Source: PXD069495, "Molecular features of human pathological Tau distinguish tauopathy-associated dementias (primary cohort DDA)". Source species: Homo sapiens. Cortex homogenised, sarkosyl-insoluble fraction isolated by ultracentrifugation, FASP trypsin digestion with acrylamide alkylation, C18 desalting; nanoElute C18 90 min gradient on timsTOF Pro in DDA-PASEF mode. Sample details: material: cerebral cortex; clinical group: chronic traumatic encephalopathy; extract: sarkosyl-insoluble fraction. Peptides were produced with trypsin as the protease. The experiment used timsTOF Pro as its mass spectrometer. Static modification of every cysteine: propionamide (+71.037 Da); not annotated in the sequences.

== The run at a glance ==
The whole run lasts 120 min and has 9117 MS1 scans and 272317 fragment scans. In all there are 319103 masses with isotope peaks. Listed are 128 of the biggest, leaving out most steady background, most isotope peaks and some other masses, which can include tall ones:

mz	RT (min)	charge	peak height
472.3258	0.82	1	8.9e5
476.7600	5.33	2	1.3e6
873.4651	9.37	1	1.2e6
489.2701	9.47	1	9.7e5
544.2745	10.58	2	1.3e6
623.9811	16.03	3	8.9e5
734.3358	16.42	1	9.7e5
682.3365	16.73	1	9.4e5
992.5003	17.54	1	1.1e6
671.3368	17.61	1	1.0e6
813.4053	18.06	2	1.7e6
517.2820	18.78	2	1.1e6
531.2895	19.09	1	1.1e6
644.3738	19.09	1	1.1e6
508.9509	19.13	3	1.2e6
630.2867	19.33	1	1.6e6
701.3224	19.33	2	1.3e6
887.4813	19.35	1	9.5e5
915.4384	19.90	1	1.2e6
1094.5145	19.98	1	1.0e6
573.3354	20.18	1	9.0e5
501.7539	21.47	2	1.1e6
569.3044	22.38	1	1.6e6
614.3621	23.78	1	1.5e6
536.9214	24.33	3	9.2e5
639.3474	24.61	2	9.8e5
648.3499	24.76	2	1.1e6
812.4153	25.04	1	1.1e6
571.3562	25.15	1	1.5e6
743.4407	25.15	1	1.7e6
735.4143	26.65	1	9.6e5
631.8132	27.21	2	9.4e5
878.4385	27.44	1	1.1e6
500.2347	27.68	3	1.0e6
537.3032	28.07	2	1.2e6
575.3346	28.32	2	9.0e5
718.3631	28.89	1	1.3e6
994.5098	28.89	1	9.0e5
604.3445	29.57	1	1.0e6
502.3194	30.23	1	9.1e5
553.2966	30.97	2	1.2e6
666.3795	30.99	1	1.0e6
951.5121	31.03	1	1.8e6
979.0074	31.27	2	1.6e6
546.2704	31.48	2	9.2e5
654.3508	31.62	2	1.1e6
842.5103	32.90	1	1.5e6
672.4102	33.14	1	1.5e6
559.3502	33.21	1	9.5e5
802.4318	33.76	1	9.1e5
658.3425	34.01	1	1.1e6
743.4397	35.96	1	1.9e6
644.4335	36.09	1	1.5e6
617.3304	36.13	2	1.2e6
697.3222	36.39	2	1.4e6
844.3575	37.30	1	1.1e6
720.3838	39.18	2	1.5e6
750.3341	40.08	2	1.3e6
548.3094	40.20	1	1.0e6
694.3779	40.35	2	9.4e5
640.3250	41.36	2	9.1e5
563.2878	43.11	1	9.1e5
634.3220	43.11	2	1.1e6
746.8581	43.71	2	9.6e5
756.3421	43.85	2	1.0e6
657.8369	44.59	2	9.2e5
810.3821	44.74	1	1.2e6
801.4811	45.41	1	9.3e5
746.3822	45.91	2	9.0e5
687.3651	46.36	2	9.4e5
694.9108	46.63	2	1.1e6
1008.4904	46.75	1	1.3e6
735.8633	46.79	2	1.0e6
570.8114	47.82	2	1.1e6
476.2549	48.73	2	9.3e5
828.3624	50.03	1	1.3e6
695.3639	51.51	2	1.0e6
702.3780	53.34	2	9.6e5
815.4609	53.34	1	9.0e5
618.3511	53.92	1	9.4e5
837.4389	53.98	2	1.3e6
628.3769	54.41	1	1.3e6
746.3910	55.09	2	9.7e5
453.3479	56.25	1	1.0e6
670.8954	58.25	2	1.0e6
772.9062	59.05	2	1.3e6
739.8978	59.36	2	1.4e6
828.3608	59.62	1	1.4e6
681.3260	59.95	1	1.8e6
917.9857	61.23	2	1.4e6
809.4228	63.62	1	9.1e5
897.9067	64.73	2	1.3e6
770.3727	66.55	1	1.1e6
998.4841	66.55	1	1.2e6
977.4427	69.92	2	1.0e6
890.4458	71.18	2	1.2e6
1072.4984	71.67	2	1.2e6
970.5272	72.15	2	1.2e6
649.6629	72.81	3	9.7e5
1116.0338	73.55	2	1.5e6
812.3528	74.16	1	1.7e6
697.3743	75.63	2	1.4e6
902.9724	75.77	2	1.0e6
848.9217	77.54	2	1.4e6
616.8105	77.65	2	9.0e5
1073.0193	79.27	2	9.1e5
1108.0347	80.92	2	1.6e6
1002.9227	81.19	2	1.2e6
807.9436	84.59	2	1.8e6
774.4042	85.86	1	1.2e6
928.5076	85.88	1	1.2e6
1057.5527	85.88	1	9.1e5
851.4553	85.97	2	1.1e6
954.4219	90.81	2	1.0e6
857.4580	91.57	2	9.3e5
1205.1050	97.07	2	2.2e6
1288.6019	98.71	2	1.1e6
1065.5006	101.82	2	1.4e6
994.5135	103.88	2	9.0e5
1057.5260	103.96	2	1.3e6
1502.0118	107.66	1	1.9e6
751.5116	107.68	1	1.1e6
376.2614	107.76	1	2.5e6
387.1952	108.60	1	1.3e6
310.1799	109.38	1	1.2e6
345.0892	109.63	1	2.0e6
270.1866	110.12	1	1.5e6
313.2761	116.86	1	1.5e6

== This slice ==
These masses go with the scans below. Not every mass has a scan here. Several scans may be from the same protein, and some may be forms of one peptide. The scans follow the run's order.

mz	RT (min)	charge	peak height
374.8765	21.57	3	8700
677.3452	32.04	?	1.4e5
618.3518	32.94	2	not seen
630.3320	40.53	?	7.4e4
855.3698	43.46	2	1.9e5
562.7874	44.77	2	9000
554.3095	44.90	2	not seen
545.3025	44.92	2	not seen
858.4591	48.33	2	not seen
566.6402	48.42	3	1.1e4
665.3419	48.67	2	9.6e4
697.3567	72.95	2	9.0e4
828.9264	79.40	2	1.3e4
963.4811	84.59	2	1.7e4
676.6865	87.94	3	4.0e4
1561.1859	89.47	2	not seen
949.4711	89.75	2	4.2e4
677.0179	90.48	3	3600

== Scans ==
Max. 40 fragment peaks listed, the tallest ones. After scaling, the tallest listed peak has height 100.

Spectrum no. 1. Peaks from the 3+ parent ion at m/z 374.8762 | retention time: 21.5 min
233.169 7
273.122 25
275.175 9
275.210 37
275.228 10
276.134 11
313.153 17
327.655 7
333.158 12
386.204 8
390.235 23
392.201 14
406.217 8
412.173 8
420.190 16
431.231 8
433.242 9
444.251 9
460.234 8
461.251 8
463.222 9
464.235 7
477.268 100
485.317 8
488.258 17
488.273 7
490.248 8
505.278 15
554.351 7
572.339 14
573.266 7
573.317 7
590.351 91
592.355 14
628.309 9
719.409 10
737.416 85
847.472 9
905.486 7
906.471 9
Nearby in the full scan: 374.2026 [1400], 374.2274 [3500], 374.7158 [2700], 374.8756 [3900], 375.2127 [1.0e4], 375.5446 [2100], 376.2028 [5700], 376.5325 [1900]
Labelled peaks:
mz,ion
275.21,y2
276.13,int(QF)
333.16,int(GQF)
386.20,b4
390.24,y3
420.19,int(SGQF)
433.24,y7²⁺
460.23,y4-NH3
463.22,int(FLSD)
477.27,y4
572.34,y5-H2O
573.32,y5-NH3
590.35,y5
719.41,y6-H2O
737.42,y6
847.47,y7-H2O
905.49,y8-NH3
ID: ISGQFLSDKK
Confidence: 99%
From: 1-phosphatidylinositol 4,5-bisphosphate phosphodiesterase beta-1 (PLCB1, Q9NQ66) (or a close relative)

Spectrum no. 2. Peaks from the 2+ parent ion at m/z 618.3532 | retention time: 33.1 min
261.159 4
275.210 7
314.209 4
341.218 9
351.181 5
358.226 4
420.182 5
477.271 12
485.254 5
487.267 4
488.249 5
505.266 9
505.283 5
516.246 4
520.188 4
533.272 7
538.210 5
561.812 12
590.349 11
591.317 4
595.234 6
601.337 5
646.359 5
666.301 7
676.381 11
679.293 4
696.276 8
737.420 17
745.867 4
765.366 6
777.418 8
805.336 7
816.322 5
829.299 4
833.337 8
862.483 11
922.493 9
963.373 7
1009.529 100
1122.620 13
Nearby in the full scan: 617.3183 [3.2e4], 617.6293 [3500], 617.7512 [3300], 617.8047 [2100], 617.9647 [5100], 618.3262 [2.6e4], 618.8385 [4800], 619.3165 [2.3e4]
Relative to scan 1, the neutral mass is about 113.09 Da heavier. The peaks in common include that scan's y2, y4, y5 and y6.
Labelled peaks:
mz,ion
261.16,int(FL)
275.21,y2
314.21,b3
477.27,y4
505.27,y9²⁺
561.81,y10²⁺
590.35,y5
646.36,b6
737.42,y6
922.49,y8
1009.53,y9
1122.62,y10
ID: IISGQFLSDKK
Confidence: 99%
From: 1-phosphatidylinositol 4,5-bisphosphate phosphodiesterase beta-1 (PLCB1, Q9NQ66)

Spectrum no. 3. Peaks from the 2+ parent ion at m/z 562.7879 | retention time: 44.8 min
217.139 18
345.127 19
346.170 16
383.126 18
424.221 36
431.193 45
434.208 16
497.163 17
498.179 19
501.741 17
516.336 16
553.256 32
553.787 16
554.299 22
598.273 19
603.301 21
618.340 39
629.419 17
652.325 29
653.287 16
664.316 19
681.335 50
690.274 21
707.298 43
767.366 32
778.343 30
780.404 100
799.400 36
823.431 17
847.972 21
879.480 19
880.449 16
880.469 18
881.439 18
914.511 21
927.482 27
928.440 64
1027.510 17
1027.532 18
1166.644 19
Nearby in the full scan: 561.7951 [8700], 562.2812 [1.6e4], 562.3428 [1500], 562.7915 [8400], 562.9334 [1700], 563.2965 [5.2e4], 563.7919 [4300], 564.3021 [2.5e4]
Labelled peaks:
mz,ion
424.22,y3
553.26,y4
553.79,p-H2O²⁺
554.30,b5-H2O
652.33,y5
799.40,y6
928.44,y7
1027.51,y8
ID: PVEFVEYNK
Confidence: 99%
From: 1-phosphatidylinositol 4,5-bisphosphate phosphodiesterase beta-1 (PLCB1, Q9NQ66)

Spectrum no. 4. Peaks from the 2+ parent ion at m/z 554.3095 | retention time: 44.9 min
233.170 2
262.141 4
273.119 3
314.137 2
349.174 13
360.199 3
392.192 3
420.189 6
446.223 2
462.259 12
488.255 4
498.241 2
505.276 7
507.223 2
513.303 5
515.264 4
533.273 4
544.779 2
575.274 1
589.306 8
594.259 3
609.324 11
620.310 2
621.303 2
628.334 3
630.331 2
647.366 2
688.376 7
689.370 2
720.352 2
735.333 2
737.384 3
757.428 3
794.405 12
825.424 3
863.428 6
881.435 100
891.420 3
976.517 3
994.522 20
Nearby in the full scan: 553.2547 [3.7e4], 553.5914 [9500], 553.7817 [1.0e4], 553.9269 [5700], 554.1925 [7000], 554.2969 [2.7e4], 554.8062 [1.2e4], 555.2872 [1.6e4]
Against scan 2, the neutral mass is about 128.09 Da lighter. Shifted by that mass: scan 2's y4 to 349.17 (y3 here), y5 to 462.26 (y4 here), y6 to 609.32 (y5 here), y8 to 794.41 (y7 here), y9 to 881.44 (y8 here).
Labelled peaks:
mz,ion
262.14,y2
273.12,int(SGQ)
349.17,y3
420.19,int(SGQF)
462.26,y4
609.32,y5
720.35,y6-NH3
737.38,y6
794.41,y7
863.43,y8-H2O
881.44,y8
976.52,y9-H2O
994.52,y9
ID: IISGQFLSDK
Confidence: 99%
From: 1-phosphatidylinositol 4,5-bisphosphate phosphodiesterase beta-1 (PLCB1, Q9NQ66)

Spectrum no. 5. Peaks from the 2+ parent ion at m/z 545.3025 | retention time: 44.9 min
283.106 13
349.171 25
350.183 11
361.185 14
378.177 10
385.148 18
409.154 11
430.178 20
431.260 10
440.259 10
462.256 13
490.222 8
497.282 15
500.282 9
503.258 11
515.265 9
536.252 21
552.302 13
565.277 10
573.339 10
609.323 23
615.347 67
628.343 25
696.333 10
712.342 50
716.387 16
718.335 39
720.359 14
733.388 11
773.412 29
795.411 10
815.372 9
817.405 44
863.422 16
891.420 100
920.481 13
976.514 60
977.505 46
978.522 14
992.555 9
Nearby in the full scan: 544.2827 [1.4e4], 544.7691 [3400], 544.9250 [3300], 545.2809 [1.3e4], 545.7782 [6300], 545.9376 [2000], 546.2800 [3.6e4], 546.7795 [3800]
Relative to scan 4, this peptide measures about 18.01 Da lighter. Shared peaks include that scan's y3, y4 and y5. Shifted by that mass: scan 4's y8 to 863.42, y9 to 976.51.
Labelled peaks:
mz,ion
349.17,y3
462.26,y4
609.32,y5
628.34,b6
720.36,y6-NH3
863.42,y8
976.51,y9
ID: IIS[Dehydrated]GQFLSDK
Confidence: 85%
Runners-up: none of these (15%)
From: 1-phosphatidylinositol 4,5-bisphosphate phosphodiesterase beta-1 (PLCB1, Q9NQ66)

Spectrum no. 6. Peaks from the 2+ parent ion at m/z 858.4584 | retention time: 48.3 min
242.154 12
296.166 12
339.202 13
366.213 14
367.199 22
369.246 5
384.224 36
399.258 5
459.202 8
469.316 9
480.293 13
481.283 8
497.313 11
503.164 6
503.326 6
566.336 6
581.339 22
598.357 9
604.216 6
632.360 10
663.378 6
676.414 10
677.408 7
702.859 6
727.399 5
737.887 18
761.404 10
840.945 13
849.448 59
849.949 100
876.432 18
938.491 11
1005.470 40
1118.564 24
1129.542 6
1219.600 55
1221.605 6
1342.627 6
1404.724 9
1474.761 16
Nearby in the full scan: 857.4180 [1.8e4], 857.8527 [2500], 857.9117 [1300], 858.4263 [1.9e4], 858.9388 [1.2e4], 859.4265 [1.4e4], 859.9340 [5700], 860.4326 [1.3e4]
Labelled peaks:
mz,ion
242.15,b2
296.17,b3-NH3
366.21,b4-H2O
367.20,b4-NH3
384.22,b4
399.26,int(ALTL)
469.32,a5
497.31,b5
503.16,int(EDEE)
503.33,y4
581.34,b6-NH3
598.36,b6
632.36,y5
737.89,y13²⁺
761.40,y6
849.45,p-H2O²⁺
849.95,p-NH3²⁺
876.43,y7
938.49,b9-NH3
1005.47,y8
1118.56,y9
1219.60,y10
1342.63,b12
1474.76,y13
ID: QLAALTLEDEEEVKK
Confidence: 99%
From: 1-phosphatidylinositol 4,5-bisphosphate phosphodiesterase beta-1 (PLCB1, Q9NQ66)

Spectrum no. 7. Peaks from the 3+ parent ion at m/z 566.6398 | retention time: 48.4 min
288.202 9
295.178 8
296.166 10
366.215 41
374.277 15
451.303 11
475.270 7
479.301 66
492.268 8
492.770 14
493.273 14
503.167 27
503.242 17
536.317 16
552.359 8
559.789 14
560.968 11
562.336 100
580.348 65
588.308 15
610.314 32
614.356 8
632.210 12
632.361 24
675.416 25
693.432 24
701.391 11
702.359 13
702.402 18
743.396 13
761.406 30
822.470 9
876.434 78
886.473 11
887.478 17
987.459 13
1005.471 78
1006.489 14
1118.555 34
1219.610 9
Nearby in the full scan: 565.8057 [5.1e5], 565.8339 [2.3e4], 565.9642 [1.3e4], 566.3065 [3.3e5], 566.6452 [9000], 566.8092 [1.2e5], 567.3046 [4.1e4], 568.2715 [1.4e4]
Labelled peaks: no assignments
ID: no reliable match

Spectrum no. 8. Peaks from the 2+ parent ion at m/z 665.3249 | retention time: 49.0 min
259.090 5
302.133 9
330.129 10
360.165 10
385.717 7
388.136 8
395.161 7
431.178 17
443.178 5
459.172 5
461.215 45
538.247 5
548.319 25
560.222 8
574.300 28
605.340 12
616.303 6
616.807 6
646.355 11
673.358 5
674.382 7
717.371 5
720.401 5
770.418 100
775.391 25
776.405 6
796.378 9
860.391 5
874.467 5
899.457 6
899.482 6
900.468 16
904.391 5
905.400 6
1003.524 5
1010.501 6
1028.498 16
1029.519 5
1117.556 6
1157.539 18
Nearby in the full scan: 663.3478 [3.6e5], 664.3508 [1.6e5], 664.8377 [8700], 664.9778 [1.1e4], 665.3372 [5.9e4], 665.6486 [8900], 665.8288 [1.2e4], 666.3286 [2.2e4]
Labelled peaks:
mz,ion
259.09,int(EE)
302.13,b3
330.13,int(AEE)
360.17,y3
385.72,y7²⁺
388.14,int(EEE)
431.18,b4
459.17,int(AEEE)
461.22,y4
548.32,int(PVITH)
560.22,b5
574.30,y5
605.34,int(PVITHG)
673.36,y6
770.42,y7
899.46,y8
1010.50,y9-H2O
1028.50,y9
1157.54,y10
ID: TAEEEPVITHGF
Confidence: 99%
From: 1-phosphatidylinositol 4,5-bisphosphate phosphodiesterase beta-1 (PLCB1, Q9NQ66)

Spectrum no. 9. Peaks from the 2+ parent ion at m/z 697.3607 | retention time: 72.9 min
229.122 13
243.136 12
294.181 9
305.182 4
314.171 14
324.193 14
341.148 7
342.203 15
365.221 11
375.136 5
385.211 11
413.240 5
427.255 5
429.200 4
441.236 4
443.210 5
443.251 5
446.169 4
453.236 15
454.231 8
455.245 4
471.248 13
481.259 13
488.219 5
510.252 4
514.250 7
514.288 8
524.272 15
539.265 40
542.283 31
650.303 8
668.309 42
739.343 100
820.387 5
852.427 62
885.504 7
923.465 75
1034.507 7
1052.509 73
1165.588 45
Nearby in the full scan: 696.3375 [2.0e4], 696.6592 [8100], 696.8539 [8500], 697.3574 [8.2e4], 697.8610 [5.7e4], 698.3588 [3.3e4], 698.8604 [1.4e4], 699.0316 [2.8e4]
Labelled peaks:
mz,ion
229.12,b2
243.14,int(IE)
294.18,y2
314.17,int(IEA)
324.19,b3-H2O
342.20,b3
365.22,y3
375.14,int(AEC)
385.21,int(EAIA)
413.24,int(VIEA)
427.26,int(IEAI)
443.25,a4
446.17,int(AECA)
453.24,b4-H2O
471.25,b4
488.22,int(IAEC)
514.29,a5
524.27,b5-H2O
539.27,y4
542.28,b5
650.30,y5-H2O
668.31,y5
739.34,y6
852.43,y7
923.47,y8
1034.51,y9-H2O
1052.51,y9
1165.59,y10
ID: EVIEAIAECAFK
Confidence: 99%
From: 1-phosphatidylinositol 4,5-bisphosphate phosphodiesterase beta-1 (PLCB1, Q9NQ66)

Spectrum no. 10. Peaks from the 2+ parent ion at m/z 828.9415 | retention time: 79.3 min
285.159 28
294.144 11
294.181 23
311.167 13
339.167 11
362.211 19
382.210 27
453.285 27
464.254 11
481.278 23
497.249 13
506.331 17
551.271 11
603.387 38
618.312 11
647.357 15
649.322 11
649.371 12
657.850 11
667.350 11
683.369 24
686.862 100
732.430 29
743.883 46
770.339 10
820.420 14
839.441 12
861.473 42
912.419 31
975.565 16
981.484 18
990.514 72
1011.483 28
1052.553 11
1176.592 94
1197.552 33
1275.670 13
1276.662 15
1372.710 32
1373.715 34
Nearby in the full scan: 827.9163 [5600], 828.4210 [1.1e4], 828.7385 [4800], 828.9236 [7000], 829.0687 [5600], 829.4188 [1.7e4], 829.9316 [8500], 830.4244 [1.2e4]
Labelled peaks:
mz,ion
285.16,b3
294.18,y2
382.21,b4
453.29,a5
464.25,b5-NH3
481.28,b5
497.25,int(NPVW)
506.33,y4
603.39,y5
667.35,b6
686.86,y11²⁺
732.43,y6
743.88,y12²⁺
770.34,int(PVWEEE)
820.42,p-NH3²⁺
861.47,y7
990.51,y8
1176.59,y9
1275.67,y10
1372.71,y11
1373.72,y11 isotope
ID: AVNPVWEEEPIVFK
Confidence: 99%
From: 1-phosphatidylinositol 4,5-bisphosphate phosphodiesterase beta-1 (PLCB1, Q9NQ66)

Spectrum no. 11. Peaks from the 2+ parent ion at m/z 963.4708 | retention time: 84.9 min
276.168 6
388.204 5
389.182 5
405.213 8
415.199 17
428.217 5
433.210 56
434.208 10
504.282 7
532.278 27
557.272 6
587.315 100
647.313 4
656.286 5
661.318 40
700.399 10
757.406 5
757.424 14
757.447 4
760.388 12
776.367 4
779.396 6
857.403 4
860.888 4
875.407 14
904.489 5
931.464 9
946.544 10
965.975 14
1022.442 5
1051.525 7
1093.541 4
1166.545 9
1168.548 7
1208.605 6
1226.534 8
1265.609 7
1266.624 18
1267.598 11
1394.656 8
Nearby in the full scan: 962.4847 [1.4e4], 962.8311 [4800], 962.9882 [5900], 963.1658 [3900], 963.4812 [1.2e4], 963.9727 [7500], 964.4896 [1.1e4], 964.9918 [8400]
Labelled peaks:
mz,ion
276.17,y2
587.32,y5
700.40,y6
757.42,y7
904.49,y8
1022.44,b9
1226.53,b11
ID: [Formyl]-VGTYVEVDMFGLPVDTR
Confidence: 35%
Runners-up: none of these (65%)
From: 1-phosphatidylinositol 4,5-bisphosphate phosphodiesterase beta-1 (PLCB1, Q9NQ66), if the peptide is right

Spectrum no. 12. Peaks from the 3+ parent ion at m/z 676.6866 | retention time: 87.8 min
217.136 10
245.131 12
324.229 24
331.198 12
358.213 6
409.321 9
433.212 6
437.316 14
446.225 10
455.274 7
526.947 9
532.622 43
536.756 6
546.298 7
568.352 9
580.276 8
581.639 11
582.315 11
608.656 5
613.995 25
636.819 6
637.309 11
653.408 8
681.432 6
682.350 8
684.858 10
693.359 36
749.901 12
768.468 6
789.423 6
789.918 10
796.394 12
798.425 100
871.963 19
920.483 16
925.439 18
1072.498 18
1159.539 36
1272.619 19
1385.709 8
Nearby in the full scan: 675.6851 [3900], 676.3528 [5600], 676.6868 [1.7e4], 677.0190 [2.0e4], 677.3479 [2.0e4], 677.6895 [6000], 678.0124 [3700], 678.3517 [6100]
Labelled peaks:
mz,ion
245.13,int(PF)
324.23,int(PIL)
331.20,y3
358.21,int(FPI)
433.21,b4
437.32,int(PILL)
446.23,y4
536.76,y9²⁺
568.35,int(PFPIL)
580.28,y10²⁺
581.64,y15³⁺
614.00,y16³⁺
636.82,y11²⁺
681.43,int(PFPILL)
682.35,y6
693.36,y12²⁺
749.90,y13²⁺
789.42,y14-H2O²⁺
789.92,y14-NH3²⁺
796.39,y7
798.43,y14²⁺
871.96,y15²⁺
920.48,y16²⁺
925.44,y8
1072.50,y9
1159.54,y10
1272.62,y11
1385.71,y12
ID: TSPFPILLSFENHVDSPK
Confidence: 99%
From: 1-phosphatidylinositol 4,5-bisphosphate phosphodiesterase beta-1 (PLCB1, Q9NQ66)

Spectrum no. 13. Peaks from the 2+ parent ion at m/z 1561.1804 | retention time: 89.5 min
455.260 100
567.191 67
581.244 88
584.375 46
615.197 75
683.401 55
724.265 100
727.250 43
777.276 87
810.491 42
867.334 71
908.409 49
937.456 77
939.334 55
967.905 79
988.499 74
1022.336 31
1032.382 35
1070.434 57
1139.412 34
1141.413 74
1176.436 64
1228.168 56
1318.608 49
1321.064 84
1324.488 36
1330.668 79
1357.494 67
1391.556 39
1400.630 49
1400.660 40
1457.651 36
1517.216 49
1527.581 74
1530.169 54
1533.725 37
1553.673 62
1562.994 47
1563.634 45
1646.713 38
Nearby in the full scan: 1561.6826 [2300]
Labelled peaks:
mz,ion
584.38,y5
777.28,b8-H2O
939.33,b10
1139.41,b12
1357.49,b14
1400.63,y26²⁺
ID: SSM[Oxidation]DEGTAGSEAM[Oxidation]ATEEMSNLVNYIQPVK
Confidence: 45%
Runners-up: SSM[Oxidation]DEGTAGSEAMATEEM[Oxidation]SNLVNYIQPVK (15%); none of these (40%)
Positional isomers that this scan does not fully resolve.
From: 1-phosphatidylinositol 4,5-bisphosphate phosphodiesterase beta-1 (PLCB1, Q9NQ66), if the peptide is right

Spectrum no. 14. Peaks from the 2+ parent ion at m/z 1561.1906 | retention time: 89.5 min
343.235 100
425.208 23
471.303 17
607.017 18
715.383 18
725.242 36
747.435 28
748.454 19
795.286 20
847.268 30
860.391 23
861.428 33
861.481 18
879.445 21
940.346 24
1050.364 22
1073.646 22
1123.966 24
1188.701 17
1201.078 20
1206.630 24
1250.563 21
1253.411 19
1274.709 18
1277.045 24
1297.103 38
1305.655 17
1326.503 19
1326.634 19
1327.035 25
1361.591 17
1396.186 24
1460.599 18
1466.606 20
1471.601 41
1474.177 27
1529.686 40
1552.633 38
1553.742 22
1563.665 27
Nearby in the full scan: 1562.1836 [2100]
Labelled peaks:
mz,ion
343.24,y3
747.44,y6
795.29,b8
861.48,y7
1050.36,b11-H2O
1073.65,y9
1274.71,y11
1474.18,y27²⁺
ID: SSM[Oxidation]DEGTAGSEAM[Oxidation]ATEEMSNLVNYIQPVK
Confidence: 45%
Runners-up: SSM[Oxidation]DEGTAGSEAMATEEM[Oxidation]SNLVNYIQPVK (45%); none of these (10%)
Positional isomers that this scan does not fully resolve.
From: 1-phosphatidylinositol 4,5-bisphosphate phosphodiesterase beta-1 (PLCB1, Q9NQ66)

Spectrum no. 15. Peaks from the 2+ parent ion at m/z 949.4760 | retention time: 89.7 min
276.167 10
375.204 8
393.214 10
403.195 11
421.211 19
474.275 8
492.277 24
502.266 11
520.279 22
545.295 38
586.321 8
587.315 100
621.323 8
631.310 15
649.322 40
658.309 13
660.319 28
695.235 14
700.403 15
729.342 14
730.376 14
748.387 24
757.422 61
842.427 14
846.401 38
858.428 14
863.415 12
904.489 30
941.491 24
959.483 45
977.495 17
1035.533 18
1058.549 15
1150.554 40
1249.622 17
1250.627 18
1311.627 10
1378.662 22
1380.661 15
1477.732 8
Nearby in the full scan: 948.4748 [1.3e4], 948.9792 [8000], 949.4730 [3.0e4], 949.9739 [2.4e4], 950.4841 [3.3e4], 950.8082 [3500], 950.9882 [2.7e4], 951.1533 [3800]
Labelled peaks:
mz,ion
276.17,y2
393.21,a4
403.20,b4-H2O
421.21,b4
502.27,b5-H2O
520.28,b5
587.32,y5
621.32,a6
631.31,b6-H2O
649.32,b6
700.40,y6
730.38,b7-H2O
748.39,b7
757.42,y7
863.42,b8
904.49,y8
1035.53,y9
1150.55,y10
1249.62,y11
1250.63,y11 isotope
1311.63,b12
1378.66,y12
1477.73,y13
ID: VGTYVEVDMFGLPVDTR
Confidence: 99%
From: 1-phosphatidylinositol 4,5-bisphosphate phosphodiesterase beta-1 (PLCB1, Q9NQ66)

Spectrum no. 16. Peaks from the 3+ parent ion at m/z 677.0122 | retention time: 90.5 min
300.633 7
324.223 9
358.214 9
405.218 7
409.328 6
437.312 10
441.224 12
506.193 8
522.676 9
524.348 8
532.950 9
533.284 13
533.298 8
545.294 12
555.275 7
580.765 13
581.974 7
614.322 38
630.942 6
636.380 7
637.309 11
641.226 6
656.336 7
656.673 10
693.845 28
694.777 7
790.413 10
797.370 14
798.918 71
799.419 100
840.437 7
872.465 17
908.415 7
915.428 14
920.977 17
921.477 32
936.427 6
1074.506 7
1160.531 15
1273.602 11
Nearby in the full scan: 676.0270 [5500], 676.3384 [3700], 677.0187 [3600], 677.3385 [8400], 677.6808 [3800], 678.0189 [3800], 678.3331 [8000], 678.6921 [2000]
Compared with scan 12, this peptide measures about 0.98 Da heavier. Moved by the same mass, divided by the ion's charge: that scan's y7 to 797.37, y10 to 1160.53, y10²⁺ to 580.77, y11 to 1273.60, y11²⁺ to 637.31.
Labelled peaks:
mz,ion
358.21,int(FPI)
437.31,int(PILL)
524.35,int(PILLS)
545.29,y5
580.77,y10²⁺
581.97,y15³⁺
614.32,y16³⁺
637.31,y11²⁺
693.85,y12²⁺
790.41,y14-NH3²⁺
797.37,y7
798.92,y14²⁺
799.42,y14²⁺ isotope
872.47,y15²⁺
908.42,y8-H2O
920.98,y16²⁺
921.48,y16²⁺ isotope
1160.53,y10
1273.60,y11
ID: TSPFPILLSFEN[Deamidated]HVDSPK
Confidence: 85%
Runners-up: none of these (15%)
From: 1-phosphatidylinositol 4,5-bisphosphate phosphodiesterase beta-1 (PLCB1, Q9NQ66)

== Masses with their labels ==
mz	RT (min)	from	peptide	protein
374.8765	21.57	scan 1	ISGQFLSDKK	PLCB1 (or a close relative)
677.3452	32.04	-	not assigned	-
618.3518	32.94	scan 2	IISGQFLSDKK	PLCB1
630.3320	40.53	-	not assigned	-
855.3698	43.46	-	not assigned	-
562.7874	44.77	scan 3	PVEFVEYNK	PLCB1
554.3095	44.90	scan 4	IISGQFLSDK	PLCB1
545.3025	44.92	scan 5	IIS[Dehydrated]GQFLSDK	PLCB1
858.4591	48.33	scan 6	QLAALTLEDEEEVKK	PLCB1
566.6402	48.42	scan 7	not assigned	-
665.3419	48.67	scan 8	TAEEEPVITHGF	PLCB1
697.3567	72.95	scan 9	EVIEAIAECAFK	PLCB1
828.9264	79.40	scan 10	AVNPVWEEEPIVFK	PLCB1
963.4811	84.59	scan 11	[Formyl]-VGTYVEVDMFGLPVDTR (only a guess)	PLCB1, if the peptide is right
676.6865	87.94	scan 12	TSPFPILLSFENHVDSPK	PLCB1
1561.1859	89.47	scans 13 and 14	SSM[Oxidation]DEGTAGSEAM[Oxidation]ATEEMSNLVNYIQPVK (only a guess)	PLCB1, if the peptide is right
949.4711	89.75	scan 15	VGTYVEVDMFGLPVDTR	PLCB1
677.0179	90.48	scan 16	TSPFPILLSFEN[Deamidated]HVDSPK	PLCB1

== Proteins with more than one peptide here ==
- Scans 1, 2, 3, 4, 5, 6, 8, 9, 10, 12, 14, 15 and 16: 11 peptides of 1-phosphatidylinositol 4,5-bisphosphate phosphodiesterase beta-1 (PLCB1, Q9NQ66). These scans cover residues 369-380, 390-419, 523-551, 583-591, 682-709, 722-735 and 826-840 of its 1216 residues. 1 of the peptides could also come from a close relative. Scans 11 and 13 may belong here too.